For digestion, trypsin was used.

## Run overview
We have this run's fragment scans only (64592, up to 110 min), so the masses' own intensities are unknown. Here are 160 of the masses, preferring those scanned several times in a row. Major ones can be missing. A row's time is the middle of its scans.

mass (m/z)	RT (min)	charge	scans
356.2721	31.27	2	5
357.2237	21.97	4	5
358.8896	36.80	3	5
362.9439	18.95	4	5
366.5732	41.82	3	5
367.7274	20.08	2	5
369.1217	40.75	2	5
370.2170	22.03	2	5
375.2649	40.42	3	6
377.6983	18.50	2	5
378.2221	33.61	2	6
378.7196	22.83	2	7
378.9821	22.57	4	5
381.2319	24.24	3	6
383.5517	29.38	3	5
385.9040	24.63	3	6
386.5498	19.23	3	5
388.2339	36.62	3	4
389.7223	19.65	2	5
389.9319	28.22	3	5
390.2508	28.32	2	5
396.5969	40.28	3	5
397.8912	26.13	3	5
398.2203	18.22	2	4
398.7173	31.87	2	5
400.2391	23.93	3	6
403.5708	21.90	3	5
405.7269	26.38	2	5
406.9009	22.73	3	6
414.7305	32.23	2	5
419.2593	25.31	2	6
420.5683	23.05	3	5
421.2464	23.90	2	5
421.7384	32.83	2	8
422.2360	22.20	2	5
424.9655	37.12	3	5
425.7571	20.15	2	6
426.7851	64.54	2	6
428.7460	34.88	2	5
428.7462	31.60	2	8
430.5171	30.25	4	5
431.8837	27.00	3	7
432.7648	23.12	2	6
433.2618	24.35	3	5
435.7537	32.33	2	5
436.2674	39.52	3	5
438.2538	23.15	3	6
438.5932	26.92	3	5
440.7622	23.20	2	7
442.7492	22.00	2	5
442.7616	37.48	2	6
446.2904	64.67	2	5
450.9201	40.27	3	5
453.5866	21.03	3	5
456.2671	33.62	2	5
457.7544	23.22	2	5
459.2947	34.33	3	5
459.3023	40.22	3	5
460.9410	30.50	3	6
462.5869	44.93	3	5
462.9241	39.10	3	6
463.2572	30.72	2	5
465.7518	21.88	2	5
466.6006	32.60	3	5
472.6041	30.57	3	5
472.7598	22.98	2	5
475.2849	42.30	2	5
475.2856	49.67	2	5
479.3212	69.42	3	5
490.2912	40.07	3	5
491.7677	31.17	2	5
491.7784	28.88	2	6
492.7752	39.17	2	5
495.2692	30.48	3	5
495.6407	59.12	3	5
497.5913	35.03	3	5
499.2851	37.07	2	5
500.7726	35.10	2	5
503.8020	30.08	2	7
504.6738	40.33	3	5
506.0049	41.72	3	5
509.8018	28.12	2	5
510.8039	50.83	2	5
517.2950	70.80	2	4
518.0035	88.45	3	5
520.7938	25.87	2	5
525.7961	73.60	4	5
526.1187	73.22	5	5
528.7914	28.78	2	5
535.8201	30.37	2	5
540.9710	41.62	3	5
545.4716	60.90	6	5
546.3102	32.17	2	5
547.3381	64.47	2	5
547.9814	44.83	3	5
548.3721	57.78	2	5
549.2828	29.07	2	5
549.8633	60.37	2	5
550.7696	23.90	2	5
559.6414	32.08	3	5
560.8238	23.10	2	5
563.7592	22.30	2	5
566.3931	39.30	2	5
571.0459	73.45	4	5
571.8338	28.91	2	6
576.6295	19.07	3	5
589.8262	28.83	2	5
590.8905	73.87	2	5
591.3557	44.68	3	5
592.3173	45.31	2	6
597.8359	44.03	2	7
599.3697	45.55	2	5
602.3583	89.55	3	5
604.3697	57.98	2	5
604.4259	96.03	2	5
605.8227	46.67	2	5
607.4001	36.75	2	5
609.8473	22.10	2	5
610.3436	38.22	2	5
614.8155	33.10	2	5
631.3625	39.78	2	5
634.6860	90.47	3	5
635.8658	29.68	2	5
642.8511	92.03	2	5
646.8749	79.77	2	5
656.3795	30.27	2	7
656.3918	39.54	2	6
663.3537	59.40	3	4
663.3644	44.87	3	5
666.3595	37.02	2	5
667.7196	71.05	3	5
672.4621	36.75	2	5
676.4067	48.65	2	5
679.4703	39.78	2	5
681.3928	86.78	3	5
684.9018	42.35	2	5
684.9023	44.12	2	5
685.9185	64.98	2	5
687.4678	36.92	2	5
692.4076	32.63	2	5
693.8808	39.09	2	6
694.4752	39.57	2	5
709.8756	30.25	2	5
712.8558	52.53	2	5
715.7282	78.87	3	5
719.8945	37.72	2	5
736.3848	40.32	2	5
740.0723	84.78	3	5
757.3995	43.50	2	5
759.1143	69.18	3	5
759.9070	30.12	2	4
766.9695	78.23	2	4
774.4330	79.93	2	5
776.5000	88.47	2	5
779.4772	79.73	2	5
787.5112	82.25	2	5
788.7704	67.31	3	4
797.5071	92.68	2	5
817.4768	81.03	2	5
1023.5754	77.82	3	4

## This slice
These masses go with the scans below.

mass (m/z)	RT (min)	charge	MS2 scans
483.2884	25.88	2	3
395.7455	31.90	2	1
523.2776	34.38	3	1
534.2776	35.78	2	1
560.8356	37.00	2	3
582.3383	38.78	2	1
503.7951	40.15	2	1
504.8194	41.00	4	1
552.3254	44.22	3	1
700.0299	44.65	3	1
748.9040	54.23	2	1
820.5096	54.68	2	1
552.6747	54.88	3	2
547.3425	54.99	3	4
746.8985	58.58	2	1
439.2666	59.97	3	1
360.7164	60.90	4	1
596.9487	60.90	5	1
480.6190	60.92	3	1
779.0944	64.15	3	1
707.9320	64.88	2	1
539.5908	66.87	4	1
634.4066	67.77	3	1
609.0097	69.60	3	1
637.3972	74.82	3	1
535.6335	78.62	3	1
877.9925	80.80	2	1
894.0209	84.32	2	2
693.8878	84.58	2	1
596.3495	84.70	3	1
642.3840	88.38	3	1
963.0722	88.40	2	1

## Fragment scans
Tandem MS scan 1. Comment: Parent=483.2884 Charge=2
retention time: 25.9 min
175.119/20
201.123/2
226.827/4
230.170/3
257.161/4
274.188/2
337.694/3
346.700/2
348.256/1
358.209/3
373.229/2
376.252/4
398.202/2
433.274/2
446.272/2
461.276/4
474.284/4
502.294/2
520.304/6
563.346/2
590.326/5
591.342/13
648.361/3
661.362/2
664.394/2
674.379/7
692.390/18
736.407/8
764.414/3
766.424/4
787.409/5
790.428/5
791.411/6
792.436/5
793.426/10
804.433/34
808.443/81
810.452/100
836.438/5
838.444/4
Best candidate: [TMTpro]-AGSATVR
Posterior probability: 0.90
Runners-up: none in contention
Annotated peaks: y1 (175.119) | y2-NH3 (257.161) | y2 (274.188) | a1 (348.256) | y3-NH3 (358.209) | b1 (376.252) | b2 (433.274) | y4 (446.272) | precursor-H2O++ (474.284) | b3-H2O (502.294) | b3 (520.304) | a4 (563.346) | y6 (590.326) | b4 (591.342) | a5 (664.394) | b5-H2O (674.379) | b5 (692.390)

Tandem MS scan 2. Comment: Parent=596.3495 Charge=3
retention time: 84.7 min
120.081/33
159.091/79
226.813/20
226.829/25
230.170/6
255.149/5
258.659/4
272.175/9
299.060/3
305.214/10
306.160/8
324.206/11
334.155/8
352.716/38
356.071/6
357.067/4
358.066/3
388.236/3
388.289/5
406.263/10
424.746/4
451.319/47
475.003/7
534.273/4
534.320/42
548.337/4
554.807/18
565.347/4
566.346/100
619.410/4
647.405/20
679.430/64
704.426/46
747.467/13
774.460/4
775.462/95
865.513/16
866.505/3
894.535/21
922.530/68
Best candidate: [TMTpro]-TQIGAFWLDK[TMTpro]
Posterior probability: 0.99
Runners-up: none in contention
Annotated peaks: immonium F (120.081) | immonium W (159.091) | tag ion (305.214) | int(FW-CO) (306.160) | int(FW) (334.155) | b1 (406.263) | y4-NH3++ (424.746) | y1 (451.319) | b2 (534.320) | y2-H2O (548.337) | y2 (566.346) | a3 (619.410) | b3 (647.405) | y3 (679.430) | b4 (704.426) | a5 (747.467) | b5 (775.462) | y4 (865.513) | a6 (894.535) | b6 (922.530)

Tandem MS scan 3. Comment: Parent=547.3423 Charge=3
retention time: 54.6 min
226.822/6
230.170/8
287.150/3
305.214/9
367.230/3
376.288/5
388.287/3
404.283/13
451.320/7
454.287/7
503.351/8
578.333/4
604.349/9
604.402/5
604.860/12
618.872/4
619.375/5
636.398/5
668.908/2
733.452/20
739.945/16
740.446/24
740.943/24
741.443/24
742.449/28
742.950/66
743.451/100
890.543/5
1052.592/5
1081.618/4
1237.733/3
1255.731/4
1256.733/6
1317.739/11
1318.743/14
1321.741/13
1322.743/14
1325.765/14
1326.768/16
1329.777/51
Best candidate: [TMTpro]-VVTFRPGQK[TMTpro]
Posterior probability: 0.90
Runners-up: none in contention
Annotated peaks: tag ion (305.214) | y4++ (367.230) | a1 (376.288) | b1 (404.283) | y1 (451.320) | b5++ (454.287) | b2 (503.351) | b3 (604.402) | y8++ (618.872) | y3-NH3 (619.375) | y3 (636.398) | y4 (733.452) | b5-NH3 (890.543)

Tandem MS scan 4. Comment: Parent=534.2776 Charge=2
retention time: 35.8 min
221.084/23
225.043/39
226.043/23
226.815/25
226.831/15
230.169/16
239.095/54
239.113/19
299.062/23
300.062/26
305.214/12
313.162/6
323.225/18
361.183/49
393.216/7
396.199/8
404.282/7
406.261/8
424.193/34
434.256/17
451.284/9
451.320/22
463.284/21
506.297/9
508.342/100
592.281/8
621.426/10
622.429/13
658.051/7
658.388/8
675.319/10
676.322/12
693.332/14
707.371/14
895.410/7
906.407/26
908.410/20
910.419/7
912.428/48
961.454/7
Best candidate: [TMTpro]-VMGDGER
Posterior probability: 0.80
Runners-up: none in contention
Annotated peaks: tag ion (305.214) | y3 (361.183) | b1 (404.282) | b4 (707.371)

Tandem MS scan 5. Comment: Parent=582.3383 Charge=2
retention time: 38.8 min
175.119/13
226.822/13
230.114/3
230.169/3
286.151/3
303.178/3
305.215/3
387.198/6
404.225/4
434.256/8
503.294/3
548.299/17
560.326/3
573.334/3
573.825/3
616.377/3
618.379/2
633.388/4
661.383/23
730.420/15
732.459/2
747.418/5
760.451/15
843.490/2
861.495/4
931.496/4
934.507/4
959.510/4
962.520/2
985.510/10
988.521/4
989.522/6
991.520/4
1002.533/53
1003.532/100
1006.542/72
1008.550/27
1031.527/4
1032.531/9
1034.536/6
Best candidate: [TMTpro]-ENIVTQR
Posterior probability: 0.99
Runners-up: none in contention
Annotated peaks: y1 (175.119) | y2-NH3 (286.151) | y2 (303.178) | tag ion (305.215) | y3-NH3 (387.198) | y3 (404.225) | b1 (434.256) | y4 (503.294) | b2 (548.299) | precursor-H2O++ (573.334) | precursor-NH3++ (573.825) | y5 (616.377) | a3 (633.388) | b3 (661.383) | y6 (730.420) | a4 (732.459) | b4 (760.451) | b5-H2O (843.490) | b5 (861.495)

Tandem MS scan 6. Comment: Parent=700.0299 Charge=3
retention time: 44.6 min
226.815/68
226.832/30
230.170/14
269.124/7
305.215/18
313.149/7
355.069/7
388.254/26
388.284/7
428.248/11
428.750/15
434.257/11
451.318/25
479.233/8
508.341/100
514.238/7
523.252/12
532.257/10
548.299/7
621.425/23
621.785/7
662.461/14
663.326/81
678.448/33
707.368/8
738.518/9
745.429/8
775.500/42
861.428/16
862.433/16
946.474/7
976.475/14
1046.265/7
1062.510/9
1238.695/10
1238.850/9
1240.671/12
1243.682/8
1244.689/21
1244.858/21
Best candidate: [TMTpro]-ENDPTNSM[Oxidation]NPGIGK[TMTpro]
Posterior probability: 0.99
Runners-up: none in contention
Annotated peaks: int(NPG) (269.124) | tag ion (305.215) | int(PTN) (313.149) | y5++ (388.254) | b1 (434.257) | y1 (451.318) | y2 (508.341) | b2 (548.299) | y3 (621.425) | b3 (663.326) | y4 (678.448) | y5 (775.500) | b5 (861.428) | b5 isotope (862.433) | b7 (1062.510)

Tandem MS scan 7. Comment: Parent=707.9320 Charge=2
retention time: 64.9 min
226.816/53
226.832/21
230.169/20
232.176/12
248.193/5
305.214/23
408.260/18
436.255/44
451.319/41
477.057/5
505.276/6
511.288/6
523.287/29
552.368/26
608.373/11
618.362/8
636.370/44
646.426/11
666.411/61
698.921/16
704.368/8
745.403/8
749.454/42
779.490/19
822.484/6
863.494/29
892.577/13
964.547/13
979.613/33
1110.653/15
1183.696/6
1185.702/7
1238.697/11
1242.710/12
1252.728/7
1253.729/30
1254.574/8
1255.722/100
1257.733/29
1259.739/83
Best candidate: [TMTpro]-MSLINTK[TMTpro]
Posterior probability: 0.99
Runners-up: none in contention
Annotated peaks: tag ion (305.214) | a1 (408.260) | b1 (436.255) | y1 (451.319) | b2-H2O (505.276) | b2 (523.287) | y2 (552.368) | a3 (608.373) | b3-H2O (618.362) | b3 (636.370) | y3 (666.411) | precursor-H2O++ (698.921) | b4 (749.454) | y4 (779.490) | b5 (863.494) | y5 (892.577) | b6 (964.547) | y6 (979.613)

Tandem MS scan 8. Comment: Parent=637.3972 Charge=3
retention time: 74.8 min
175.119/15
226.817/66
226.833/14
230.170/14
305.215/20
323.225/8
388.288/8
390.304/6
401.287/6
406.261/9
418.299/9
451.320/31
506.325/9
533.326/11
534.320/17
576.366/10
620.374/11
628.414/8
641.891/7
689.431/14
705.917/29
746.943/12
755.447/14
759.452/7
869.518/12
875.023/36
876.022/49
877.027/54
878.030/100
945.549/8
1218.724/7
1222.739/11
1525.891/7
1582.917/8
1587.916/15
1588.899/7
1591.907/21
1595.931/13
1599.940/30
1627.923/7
Best candidate: [TMTpro]-IDK[TMTpro]SVMAGVIIR
Posterior probability: 0.99
Runners-up: none in contention
Annotated peaks: y1 (175.119) | tag ion (305.215) | a1 (390.304) | y3 (401.287) | b1 (418.299) | b2 (533.326) | b5++ (576.366) | y6 (628.414) | b6++ (641.891) | y10++ (689.431) | b8++ (705.917) | y11++ (746.943) | b9++ (755.447) | y7 (759.452) | y9 (945.549)

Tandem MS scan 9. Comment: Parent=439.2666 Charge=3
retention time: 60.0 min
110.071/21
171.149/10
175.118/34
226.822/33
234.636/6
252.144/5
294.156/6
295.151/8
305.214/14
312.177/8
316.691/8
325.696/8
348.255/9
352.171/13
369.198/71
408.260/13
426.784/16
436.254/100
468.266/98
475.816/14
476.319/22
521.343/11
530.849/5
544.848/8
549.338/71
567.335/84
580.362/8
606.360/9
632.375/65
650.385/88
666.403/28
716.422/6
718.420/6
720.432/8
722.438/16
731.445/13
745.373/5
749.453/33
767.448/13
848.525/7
Best candidate: [TMTpro]-MITVVVGHR
Posterior probability: 0.99
Runners-up: none in contention
Annotated peaks: immonium H (110.071) | y1 (175.118) | y4++ (234.636) | int(VGH) (294.156) | y2-NH3 (295.151) | tag ion (305.214) | y2 (312.177) | y3-NH3 (352.171) | y3 (369.198) | a1 (408.260) | b1 (436.254) | y4 (468.266) | a2 (521.343) | b2 (549.338) | y5 (567.335) | b3-H2O (632.375) | b3 (650.385) | y6 (666.403) | b4-H2O (731.445) | b4 (749.453) | y7 (767.448) | b5 (848.525)

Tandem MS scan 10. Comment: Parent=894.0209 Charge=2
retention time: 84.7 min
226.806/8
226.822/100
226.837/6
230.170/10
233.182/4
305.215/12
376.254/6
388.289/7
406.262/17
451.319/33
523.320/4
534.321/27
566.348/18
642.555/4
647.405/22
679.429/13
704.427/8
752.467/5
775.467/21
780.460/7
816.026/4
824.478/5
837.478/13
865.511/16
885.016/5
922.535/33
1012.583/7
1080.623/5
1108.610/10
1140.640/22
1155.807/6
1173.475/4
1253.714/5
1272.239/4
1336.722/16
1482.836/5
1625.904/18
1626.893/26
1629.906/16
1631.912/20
The same neutral mass as scan 2, in a different charge state and at about the same time. Shared peaks include scan 2's b3, b4, b5, b6, y1, y2, y3 and y4.
Best candidate: [TMTpro]-TQIGAFWLDK[TMTpro]
Posterior probability: 0.99
Runners-up: none in contention
Annotated peaks: tag ion (305.215) | b1 (406.262) | y1 (451.319) | b2 (534.321) | y2 (566.348) | b3 (647.405) | y3 (679.429) | b4 (704.427) | b5 (775.467) | y4 (865.511) | precursor-H2O++ (885.016) | b6 (922.535) | y5 (1012.583) | a7 (1080.623) | b7 (1108.610) | y7 (1140.640) | y8 (1253.714) | b9 (1336.722)

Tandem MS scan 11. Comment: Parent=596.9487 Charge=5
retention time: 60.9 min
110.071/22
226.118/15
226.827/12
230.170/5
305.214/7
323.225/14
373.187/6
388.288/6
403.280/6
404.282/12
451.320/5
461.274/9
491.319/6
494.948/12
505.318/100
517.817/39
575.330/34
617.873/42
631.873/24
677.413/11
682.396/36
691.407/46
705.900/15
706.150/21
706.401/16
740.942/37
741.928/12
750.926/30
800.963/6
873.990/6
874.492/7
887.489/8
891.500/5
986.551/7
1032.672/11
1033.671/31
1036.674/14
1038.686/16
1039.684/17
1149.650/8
Best candidate: unknown

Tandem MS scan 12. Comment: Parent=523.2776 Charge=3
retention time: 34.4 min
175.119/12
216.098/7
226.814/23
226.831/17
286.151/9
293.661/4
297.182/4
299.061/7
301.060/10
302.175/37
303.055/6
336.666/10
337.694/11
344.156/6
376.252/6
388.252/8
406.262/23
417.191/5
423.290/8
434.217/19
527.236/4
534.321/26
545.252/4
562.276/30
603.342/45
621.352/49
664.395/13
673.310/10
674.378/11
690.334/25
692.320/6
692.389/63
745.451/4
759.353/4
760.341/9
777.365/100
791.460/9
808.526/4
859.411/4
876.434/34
Best candidate: [TMTpro]-TQSAVSQQMQR
Posterior probability: 0.99
Runners-up: none in contention
Annotated peaks: y1 (175.119) | int(QS) (216.098) | y2-NH3 (286.151) | int(SQQ) (344.156) | b1 (406.262) | y3-NH3 (417.191) | y3 (434.217) | b2 (534.321) | y4-NH3 (545.252) | y4 (562.276) | b3-H2O (603.342) | b3 (621.352) | a4 (664.395) | y5-NH3 (673.310) | b4-H2O (674.378) | y5 (690.334) | b4 (692.389) | y6-H2O (759.353) | y6-NH3 (760.341) | y6 (777.365) | b5 (791.460) | y7-NH3 (859.411) | y7 (876.434)

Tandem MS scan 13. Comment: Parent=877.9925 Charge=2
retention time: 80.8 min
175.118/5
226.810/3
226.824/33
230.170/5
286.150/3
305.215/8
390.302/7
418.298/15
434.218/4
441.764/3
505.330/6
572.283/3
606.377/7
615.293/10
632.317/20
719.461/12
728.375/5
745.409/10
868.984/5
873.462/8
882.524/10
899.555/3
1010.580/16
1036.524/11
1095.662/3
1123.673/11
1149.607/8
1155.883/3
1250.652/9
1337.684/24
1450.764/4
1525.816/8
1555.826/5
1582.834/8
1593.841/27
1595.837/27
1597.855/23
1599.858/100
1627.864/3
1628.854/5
Best candidate: [TMTpro]-LSTLYQLPTMQR
Posterior probability: 0.99
Runners-up: none in contention
Annotated peaks: y1 (175.118) | y2-NH3 (286.150) | tag ion (305.215) | a1 (390.302) | b1 (418.298) | y3 (434.218) | b2 (505.330) | b3 (606.377) | y5-NH3 (615.293) | y5 (632.317) | b4 (719.461) | y6-NH3 (728.375) | y6 (745.409) | precursor-H2O++ (868.984) | y7 (873.462) | b5 (882.524) | b6 (1010.580) | y8 (1036.524) | b7 (1123.673) | y9 (1149.607) | y10 (1250.652) | y11 (1337.684)

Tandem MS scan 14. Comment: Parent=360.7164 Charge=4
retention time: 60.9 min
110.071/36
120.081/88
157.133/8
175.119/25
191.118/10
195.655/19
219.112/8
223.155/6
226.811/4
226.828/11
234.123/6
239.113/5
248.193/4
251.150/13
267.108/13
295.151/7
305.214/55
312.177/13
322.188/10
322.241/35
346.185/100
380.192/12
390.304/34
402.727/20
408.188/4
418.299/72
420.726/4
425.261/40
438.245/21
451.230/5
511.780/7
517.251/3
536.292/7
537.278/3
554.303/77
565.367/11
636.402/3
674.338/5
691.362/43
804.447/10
Best candidate: [TMTpro]-IFALHELHR
Posterior probability: 0.99
Runners-up: none in contention
Annotated peaks: immonium H (110.071) | immonium F (120.081) | y1 (175.119) | int(FA-CO) (191.118) | int(FA) (219.112) | int(LH-CO) (223.155) | int(HE-CO) (239.113) | int(LH) (251.150) | int(HE) (267.108) | y2-NH3 (295.151) | tag ion (305.214) | y2 (312.177) | int(ALH) (322.188) | y5++ (346.185) | int(LHE) (380.192) | a1 (390.304) | y6++ (402.727) | b1 (418.299) | y3 (425.261) | y7++ (438.245) | int(ALHE) (451.230) | y8++ (511.780) | int(HELH) (517.251) | y4-H2O (536.292) | y4-NH3 (537.278) | y4 (554.303) | b2 (565.367) | b3 (636.402) | y5-NH3 (674.338) | y5 (691.362) | y6 (804.447)

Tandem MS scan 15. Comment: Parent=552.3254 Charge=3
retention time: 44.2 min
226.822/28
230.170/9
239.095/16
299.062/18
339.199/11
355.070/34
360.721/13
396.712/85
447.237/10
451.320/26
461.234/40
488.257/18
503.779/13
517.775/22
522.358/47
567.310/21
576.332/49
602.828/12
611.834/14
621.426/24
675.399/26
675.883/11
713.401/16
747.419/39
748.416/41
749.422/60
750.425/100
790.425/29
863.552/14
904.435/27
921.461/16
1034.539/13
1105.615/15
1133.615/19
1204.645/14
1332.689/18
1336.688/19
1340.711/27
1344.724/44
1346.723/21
Best candidate: [TMTpro]-TRDN[Deamidated]EIVAK[TMTpro]
Posterior probability: 0.99
Runners-up: none in contention
Annotated peaks: b3++ (339.199) | b4++ (396.712) | y1 (451.320) | b5++ (461.234) | b6++ (517.775) | y2 (522.358) | b7++ (567.310) | b8++ (602.828) | y3 (621.426) | y5 (863.552) | b5-NH3 (904.435) | b5 (921.461) | b6 (1034.539) | a7 (1105.615) | b7 (1133.615) | b8 (1204.645)

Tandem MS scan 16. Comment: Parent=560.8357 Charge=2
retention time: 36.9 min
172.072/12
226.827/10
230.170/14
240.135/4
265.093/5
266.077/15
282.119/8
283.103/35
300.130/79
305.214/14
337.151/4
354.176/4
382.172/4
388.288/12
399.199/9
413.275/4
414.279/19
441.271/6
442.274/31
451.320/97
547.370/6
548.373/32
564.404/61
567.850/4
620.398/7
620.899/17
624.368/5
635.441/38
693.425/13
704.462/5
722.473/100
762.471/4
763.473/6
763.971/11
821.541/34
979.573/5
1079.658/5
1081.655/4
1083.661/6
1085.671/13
Best candidate: NGQVSAIK[TMTpro]
Posterior probability: 0.99
Runners-up: none in contention
Annotated peaks: b2 (172.072) | b3-H2O (282.119) | b3-NH3 (283.103) | b3 (300.130) | tag ion (305.214) | b4-NH3 (382.172) | b4 (399.199) | y1 (451.320) | y2 (564.404) | y3 (635.441) | y4-H2O (704.462) | y4 (722.473) | y5 (821.541)

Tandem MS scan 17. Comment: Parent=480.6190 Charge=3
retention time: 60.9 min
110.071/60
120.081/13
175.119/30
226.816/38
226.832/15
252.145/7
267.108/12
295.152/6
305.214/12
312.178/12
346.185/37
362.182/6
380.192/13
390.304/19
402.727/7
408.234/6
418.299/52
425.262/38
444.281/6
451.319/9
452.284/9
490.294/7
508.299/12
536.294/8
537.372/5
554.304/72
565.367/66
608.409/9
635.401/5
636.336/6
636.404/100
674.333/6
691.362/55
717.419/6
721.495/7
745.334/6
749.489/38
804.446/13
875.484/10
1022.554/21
The same neutral mass as scan 14, in a different charge state and at about the same time. Recurring here: that scan's y1, y2, y3, y4, y5, y5++, y6 and y6++.
Best candidate: [TMTpro]-IFALHELHR
Posterior probability: 0.99
Runners-up: none in contention
Annotated peaks: immonium H (110.071) | immonium F (120.081) | y1 (175.119) | int(HE) (267.108) | y2-NH3 (295.152) | tag ion (305.214) | y2 (312.178) | y5++ (346.185) | int(LHE-H2O) (362.182) | int(LHE) (380.192) | a1 (390.304) | y6++ (402.727) | y3-NH3 (408.234) | b1 (418.299) | y3 (425.262) | b6++ (508.299) | y4-H2O (536.294) | a2 (537.372) | y4 (554.304) | b2 (565.367) | a3 (608.409) | b3 (636.404) | y5-NH3 (674.333) | y5 (691.362) | a4 (721.495) | b4 (749.489) | y6 (804.446) | y7 (875.484) | y8 (1022.554)

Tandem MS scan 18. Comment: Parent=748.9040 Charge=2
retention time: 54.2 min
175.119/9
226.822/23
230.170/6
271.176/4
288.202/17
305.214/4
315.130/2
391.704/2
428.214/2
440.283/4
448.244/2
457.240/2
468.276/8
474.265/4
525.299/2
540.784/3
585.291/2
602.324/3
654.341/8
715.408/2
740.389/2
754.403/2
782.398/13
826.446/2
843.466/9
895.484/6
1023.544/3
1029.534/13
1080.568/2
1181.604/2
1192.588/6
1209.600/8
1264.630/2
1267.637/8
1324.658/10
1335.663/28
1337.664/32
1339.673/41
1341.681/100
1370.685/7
Best candidate: [TMTpro]-YGEQLQGELR
Posterior probability: 0.99
Runners-up: none in contention
Annotated peaks: y1 (175.119) | y2-NH3 (271.176) | y2 (288.202) | tag ion (305.214) | int(GEQ) (315.130) | int(GEQL) (428.214) | a1 (440.283) | y4-NH3 (457.240) | b1 (468.276) | y4 (474.265) | b2 (525.299) | y5 (602.324) | b3 (654.341) | y6 (715.408) | precursor-NH3++ (740.389) | a4 (754.403) | b4 (782.398) | y7-NH3 (826.446) | y7 (843.466) | b5 (895.484) | b6 (1023.544) | y9 (1029.534) | b7 (1080.568) | a8 (1181.604) | b8-NH3 (1192.588) | b8 (1209.600)

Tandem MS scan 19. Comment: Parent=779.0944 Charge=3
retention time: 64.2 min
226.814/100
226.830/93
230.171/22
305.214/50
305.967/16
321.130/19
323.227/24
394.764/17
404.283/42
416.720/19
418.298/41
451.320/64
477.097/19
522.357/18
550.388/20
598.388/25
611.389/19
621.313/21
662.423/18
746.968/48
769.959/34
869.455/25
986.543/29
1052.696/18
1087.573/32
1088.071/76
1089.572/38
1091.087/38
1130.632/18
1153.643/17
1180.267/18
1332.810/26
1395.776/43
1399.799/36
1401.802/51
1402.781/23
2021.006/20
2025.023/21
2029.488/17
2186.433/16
Best candidate: not identified

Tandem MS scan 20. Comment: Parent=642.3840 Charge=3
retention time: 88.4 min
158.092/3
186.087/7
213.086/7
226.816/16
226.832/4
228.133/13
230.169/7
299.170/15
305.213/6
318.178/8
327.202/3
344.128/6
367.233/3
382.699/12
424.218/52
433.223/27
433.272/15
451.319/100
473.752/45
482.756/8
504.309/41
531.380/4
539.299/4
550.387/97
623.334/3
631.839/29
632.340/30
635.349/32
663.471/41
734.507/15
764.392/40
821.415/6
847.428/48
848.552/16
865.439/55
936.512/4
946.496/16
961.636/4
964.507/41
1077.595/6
Best candidate: [TMTpro]-QAMETVINALVK[TMTpro]
Posterior probability: 0.99
Runners-up: none in contention
Annotated peaks: int(NA-CO) (158.092) | int(NA) (186.087) | int(IN) (228.133) | int(INA) (299.170) | tag ion (305.213) | int(VIN) (327.202) | b1 (433.272) | y1 (451.319) | b2 (504.309) | y2 (550.387) | b3 (635.349) | y3 (663.471) | y4 (734.507) | b4 (764.392) | b5-H2O (847.428) | y5 (848.552) | b5 (865.439) | a6 (936.512) | b6-H2O (946.496) | y6 (961.636) | b6 (964.507) | b7 (1077.595)

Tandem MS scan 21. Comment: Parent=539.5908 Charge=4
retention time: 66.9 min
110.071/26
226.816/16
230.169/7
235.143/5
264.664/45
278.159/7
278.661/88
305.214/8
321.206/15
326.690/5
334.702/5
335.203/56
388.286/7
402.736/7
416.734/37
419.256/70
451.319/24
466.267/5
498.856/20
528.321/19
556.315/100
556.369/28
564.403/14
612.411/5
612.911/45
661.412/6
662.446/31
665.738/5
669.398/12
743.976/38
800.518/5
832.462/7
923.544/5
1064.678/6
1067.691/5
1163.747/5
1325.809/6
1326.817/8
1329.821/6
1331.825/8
Best candidate: [TMTpro]-NHLYVIDK[TMTpro]LK[TMTpro]
Posterior probability: 0.99
Runners-up: none in contention
Annotated peaks: immonium H (110.071) | b2++ (278.661) | tag ion (305.214) | b3-NH3++ (326.690) | b3++ (335.203) | b4++ (416.734) | b1 (419.256) | y1 (451.319) | b5++ (466.267) | y3++ (498.856) | a2 (528.321) | b2 (556.315) | y4++ (556.369) | y2 (564.403) | y5++ (612.911) | y6++ (662.446) | b3 (669.398) | y7++ (743.976) | y8++ (800.518) | b4 (832.462)

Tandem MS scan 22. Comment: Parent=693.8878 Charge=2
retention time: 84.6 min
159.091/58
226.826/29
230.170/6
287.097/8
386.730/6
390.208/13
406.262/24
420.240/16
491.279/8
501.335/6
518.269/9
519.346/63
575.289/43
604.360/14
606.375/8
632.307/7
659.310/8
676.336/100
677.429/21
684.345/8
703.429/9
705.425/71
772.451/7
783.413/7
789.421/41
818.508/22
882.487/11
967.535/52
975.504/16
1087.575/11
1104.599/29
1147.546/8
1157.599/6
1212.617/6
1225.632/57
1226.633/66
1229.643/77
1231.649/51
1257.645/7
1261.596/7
Best candidate: [TMTpro]-DAIVSFFAGR
Posterior probability: 0.90
Runners-up: none in contention
Annotated peaks: b1 (420.240) | b2 (491.279) | b3 (604.360) | y6 (684.345) | b4 (703.429) | b5-H2O (772.451) | y7 (783.413) | y9 (967.535)
Looks chimeric with: [TMTpro]-TLWINGDWITGQGASR (3+), giving y4 (390.208) | y5 (518.269) | b2 (519.346) | y6 (575.289) | y7 (676.336) | b3 (705.425) | y8 (789.421) | b4 (818.508) | y9 (975.504) | b7 (1104.599) | y11 (1147.546) | y12 (1261.596)

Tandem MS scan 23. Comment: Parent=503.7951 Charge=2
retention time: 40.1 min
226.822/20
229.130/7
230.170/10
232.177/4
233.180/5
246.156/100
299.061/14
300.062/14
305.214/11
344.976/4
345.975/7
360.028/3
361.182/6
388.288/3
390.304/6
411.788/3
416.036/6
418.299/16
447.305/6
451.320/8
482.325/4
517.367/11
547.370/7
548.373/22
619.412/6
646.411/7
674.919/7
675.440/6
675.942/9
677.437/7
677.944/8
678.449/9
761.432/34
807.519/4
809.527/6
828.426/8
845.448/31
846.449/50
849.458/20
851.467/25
Best candidate: [TMTpro]-LVASGANA
Posterior probability: 0.45
Runners-up: none in contention
Annotated peaks: tag ion (305.214) | a1 (390.304) | b1 (418.299) | b2 (517.367) | b4 (675.440)

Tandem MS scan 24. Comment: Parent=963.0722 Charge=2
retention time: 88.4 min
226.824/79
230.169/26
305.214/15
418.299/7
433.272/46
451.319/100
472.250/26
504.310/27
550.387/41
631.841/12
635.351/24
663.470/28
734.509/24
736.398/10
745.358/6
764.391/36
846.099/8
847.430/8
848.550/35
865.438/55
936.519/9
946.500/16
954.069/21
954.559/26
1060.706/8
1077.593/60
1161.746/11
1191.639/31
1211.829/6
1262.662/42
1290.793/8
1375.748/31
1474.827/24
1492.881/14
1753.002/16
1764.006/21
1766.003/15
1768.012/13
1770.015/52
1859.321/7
The same neutral mass as scan 20, at another charge and at about the same time. Shared peaks include scan 20's b4, b5, b7, y1, y2, y3, y4 and y5.
Best candidate: [TMTpro]-QAMETVINALVK[TMTpro]
Posterior probability: 0.99
Runners-up: none in contention
Annotated peaks: tag ion (305.214) | b1 (433.272) | y1 (451.319) | b2 (504.310) | y2 (550.387) | b3 (635.351) | y3 (663.470) | y4 (734.509) | a4 (736.398) | b4 (764.391) | b5-H2O (847.430) | y5 (848.550) | b5 (865.438) | b6-H2O (946.500) | precursor-H2O++ (954.069) | precursor-NH3++ (954.559) | y7 (1060.706) | b7 (1077.593) | y8 (1161.746) | b8 (1191.639) | b9 (1262.662) | y9 (1290.793) | b10 (1375.748) | b11 (1474.827) | y11 (1492.881)

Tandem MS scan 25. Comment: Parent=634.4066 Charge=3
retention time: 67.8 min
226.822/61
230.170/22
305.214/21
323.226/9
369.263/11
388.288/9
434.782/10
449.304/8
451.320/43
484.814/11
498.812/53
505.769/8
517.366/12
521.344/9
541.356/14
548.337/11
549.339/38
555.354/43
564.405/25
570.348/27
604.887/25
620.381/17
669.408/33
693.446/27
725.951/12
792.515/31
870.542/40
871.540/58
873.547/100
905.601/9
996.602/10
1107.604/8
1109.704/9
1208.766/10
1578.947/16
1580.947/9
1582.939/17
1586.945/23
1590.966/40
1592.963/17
Best candidate: [TMTpro]-K[TMTpro]MQIVELK[TMTpro]
Posterior probability: 0.99
Runners-up: none in contention
Annotated peaks: tag ion (305.214) | b1++ (369.263) | b2++ (434.782) | y1 (451.320) | b3++ (498.812) | b4++ (555.354) | y2 (564.405) | b5++ (604.887) | b6++ (669.408) | y3 (693.446) | b7++ (725.951) | y4 (792.515) | y5 (905.601) | b4 (1109.704) | b5 (1208.766)

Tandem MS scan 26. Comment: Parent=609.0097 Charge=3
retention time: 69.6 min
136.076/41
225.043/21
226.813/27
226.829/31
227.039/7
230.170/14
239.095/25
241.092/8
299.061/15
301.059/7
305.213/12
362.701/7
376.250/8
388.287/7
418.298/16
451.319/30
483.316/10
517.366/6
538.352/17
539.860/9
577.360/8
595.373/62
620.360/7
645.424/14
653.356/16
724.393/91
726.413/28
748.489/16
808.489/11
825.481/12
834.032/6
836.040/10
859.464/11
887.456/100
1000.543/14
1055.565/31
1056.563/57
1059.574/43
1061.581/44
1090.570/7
Best candidate: [TMTpro]-AYGGAYIVMGSK[TMTpro]
Posterior probability: 0.99
Runners-up: none in contention
Annotated peaks: immonium Y (136.076) | tag ion (305.213) | b1 (376.250) | y1 (451.319) | y2 (538.352) | y3-H2O (577.360) | y3 (595.373) | b4 (653.356) | b5 (724.393) | y4 (726.413) | y5 (825.481) | a6 (859.464) | b6 (887.456) | b7 (1000.543)

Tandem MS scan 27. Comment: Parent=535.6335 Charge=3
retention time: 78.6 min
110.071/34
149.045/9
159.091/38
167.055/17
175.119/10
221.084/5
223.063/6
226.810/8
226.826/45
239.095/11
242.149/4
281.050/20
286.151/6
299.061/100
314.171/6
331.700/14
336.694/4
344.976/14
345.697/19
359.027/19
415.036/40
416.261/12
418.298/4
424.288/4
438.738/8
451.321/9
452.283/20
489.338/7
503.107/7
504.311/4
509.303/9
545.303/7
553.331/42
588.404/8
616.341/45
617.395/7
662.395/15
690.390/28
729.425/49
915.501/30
Best candidate: [TMTpro]-FTHWLAEIQR
Posterior probability: 0.99
Runners-up: none in contention
Annotated peaks: immonium H (110.071) | immonium W (159.091) | y1 (175.119) | int(IQ) (242.149) | y2-NH3 (286.151) | int(LAE) (314.171) | b3-H2O++ (336.694) | b3++ (345.697) | y3 (416.261) | a1 (424.288) | b4++ (438.738) | b1 (452.283) | y4 (545.303) | b2 (553.331) | y5 (616.341) | a3 (662.395) | b3 (690.390) | y6 (729.425) | y7 (915.501)

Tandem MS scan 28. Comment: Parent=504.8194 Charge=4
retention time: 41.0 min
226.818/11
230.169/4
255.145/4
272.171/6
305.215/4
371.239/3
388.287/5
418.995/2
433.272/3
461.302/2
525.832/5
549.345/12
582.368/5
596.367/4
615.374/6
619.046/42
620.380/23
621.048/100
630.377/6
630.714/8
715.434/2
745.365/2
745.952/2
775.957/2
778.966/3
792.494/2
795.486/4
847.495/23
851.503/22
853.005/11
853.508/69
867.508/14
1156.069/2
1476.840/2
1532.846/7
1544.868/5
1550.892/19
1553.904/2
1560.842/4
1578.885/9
Best candidate: [TMTpro]-QANK[TMTpro]YK[TMTpro]VPR
Posterior probability: 0.90
Runners-up: none in contention
Annotated peaks: y2-NH3 (255.145) | y2 (272.171) | tag ion (305.215) | y3 (371.239) | b1 (433.272) | b4++ (525.832) | b6+++ (549.345) | b7+++ (582.368) | y8++ (792.494)

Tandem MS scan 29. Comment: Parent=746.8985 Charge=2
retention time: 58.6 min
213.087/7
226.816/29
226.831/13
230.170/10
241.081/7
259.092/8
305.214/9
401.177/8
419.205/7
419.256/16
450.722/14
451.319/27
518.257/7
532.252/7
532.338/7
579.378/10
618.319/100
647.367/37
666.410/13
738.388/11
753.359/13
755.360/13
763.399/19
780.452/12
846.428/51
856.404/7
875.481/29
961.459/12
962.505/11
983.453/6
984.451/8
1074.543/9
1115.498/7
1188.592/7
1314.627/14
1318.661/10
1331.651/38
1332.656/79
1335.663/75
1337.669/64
Best candidate: [TMTpro]-NIDIDSLNER
Posterior probability: 0.99
Runners-up: none in contention
Annotated peaks: tag ion (305.214) | y3-NH3 (401.177) | b1 (419.256) | b2 (532.338) | y5 (618.319) | b3 (647.367) | precursor-NH3++ (738.388) | y7 (846.428) | b5 (875.481) | y8 (961.459) | b6 (962.505) | y9 (1074.543) | b9 (1318.661)
Looks chimeric with: [TMTpro]-MMGETEEETLNSQK[TMTpro] (3+), giving y1 (451.319) | y2 (579.378) | y3 (666.410) | b4 (753.359) | y4 (780.452) | b6 (983.453)

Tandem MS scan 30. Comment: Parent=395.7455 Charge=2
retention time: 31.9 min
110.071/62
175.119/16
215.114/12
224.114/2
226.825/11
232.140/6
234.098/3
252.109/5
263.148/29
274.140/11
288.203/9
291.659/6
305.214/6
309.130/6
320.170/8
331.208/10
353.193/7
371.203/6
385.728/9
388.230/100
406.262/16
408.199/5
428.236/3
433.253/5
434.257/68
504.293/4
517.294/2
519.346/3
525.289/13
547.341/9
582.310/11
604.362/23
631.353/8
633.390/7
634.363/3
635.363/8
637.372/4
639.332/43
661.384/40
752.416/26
Best candidate: not identified
A peptide near this m/z would explain some peaks: [TMTpro]-EIGGHGVGR (3+), giving y1 (175.119) | y2 (232.140) | y3 (331.208) | y4 (388.230) | y5 (525.289) | b2 (547.341) | y6 (582.310) | b3 (604.362) | y7 (639.332) | b4 (661.384) | y8 (752.416)

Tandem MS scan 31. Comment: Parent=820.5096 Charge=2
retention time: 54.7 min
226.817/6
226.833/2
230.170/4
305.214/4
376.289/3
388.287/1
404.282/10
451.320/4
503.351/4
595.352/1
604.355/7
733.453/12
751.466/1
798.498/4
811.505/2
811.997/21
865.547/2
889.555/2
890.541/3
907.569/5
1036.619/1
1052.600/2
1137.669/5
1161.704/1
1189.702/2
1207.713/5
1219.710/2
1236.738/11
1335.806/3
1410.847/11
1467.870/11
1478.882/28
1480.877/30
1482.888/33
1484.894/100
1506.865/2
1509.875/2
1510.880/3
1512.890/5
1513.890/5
Same neutral mass as scan 3, in a different charge state and at about the same time. Shared peaks include that scan's b1, b2, y1 and y4.
Best candidate: [TMTpro]-VVTFRPGQK[TMTpro]
Posterior probability: 0.99
Runners-up: none in contention
Annotated peaks: tag ion (305.214) | a1 (376.289) | b1 (404.282) | y1 (451.320) | b2 (503.351) | b8++ (595.352) | y4 (733.453) | b4 (751.466) | precursor-H2O++ (811.505) | precursor-NH3++ (811.997) | y5 (889.555) | b5-NH3 (890.541) | b5 (907.569) | y6 (1036.619) | y7 (1137.669) | a8 (1161.704) | b8 (1189.702) | y8-NH3 (1219.710) | y8 (1236.738)

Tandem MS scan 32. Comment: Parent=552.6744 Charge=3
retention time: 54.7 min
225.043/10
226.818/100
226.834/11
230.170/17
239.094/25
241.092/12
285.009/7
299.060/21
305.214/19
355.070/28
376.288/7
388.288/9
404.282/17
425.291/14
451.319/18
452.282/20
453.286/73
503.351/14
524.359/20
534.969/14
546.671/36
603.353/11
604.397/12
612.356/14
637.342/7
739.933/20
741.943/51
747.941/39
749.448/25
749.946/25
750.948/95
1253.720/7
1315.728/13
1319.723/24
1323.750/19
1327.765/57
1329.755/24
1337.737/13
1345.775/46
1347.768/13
Against scan 3, this peptide measures about 16.00 Da heavier. The peaks in common include that scan's b1, b2, b3 and y1. Shifted by that mass: scan 3's y4 to 749.448.
Best candidate: [TMTpro]-VVTFRP[Oxidation]GQK[TMTpro]
Posterior probability: 0.70
Runners-up: none in contention
Annotated peaks: tag ion (305.214) | a1 (376.288) | b1 (404.282) | y1 (451.319) | b2 (503.351) | precursor-H2O+++ (546.671) | b8++ (603.353) | b3 (604.397) | y4 (749.448)

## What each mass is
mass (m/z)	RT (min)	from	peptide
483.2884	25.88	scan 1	[TMTpro]-AGSATVR
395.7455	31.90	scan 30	unknown
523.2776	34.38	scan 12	[TMTpro]-TQSAVSQQMQR
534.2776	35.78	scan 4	[TMTpro]-VMGDGER (uncertain)
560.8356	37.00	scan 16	NGQVSAIK[TMTpro]
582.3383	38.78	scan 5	[TMTpro]-ENIVTQR
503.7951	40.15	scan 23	[TMTpro]-LVASGANA (only a guess)
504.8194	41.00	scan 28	[TMTpro]-QANK[TMTpro]YK[TMTpro]VPR
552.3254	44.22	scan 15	[TMTpro]-TRDN[Deamidated]EIVAK[TMTpro]
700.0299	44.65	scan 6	[TMTpro]-ENDPTNSM[Oxidation]NPGIGK[TMTpro]
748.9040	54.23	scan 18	[TMTpro]-YGEQLQGELR
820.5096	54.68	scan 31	[TMTpro]-VVTFRPGQK[TMTpro]
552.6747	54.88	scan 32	[TMTpro]-VVTFRP[Oxidation]GQK[TMTpro] (uncertain)
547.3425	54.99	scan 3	[TMTpro]-VVTFRPGQK[TMTpro]
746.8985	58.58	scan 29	[TMTpro]-NIDIDSLNER
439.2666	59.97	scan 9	[TMTpro]-MITVVVGHR
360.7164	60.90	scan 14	[TMTpro]-IFALHELHR
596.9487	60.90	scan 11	unknown
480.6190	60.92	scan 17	[TMTpro]-IFALHELHR
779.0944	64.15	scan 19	unknown
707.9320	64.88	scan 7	[TMTpro]-MSLINTK[TMTpro]
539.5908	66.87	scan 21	[TMTpro]-NHLYVIDK[TMTpro]LK[TMTpro]
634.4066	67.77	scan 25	[TMTpro]-K[TMTpro]MQIVELK[TMTpro]
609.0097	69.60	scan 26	[TMTpro]-AYGGAYIVMGSK[TMTpro]
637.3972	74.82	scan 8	[TMTpro]-IDK[TMTpro]SVMAGVIIR
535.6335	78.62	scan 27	[TMTpro]-FTHWLAEIQR
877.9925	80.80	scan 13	[TMTpro]-LSTLYQLPTMQR
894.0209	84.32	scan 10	[TMTpro]-TQIGAFWLDK[TMTpro]
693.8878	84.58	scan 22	[TMTpro]-DAIVSFFAGR
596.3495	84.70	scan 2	[TMTpro]-TQIGAFWLDK[TMTpro]
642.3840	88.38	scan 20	[TMTpro]-QAMETVINALVK[TMTpro]
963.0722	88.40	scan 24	[TMTpro]-QAMETVINALVK[TMTpro]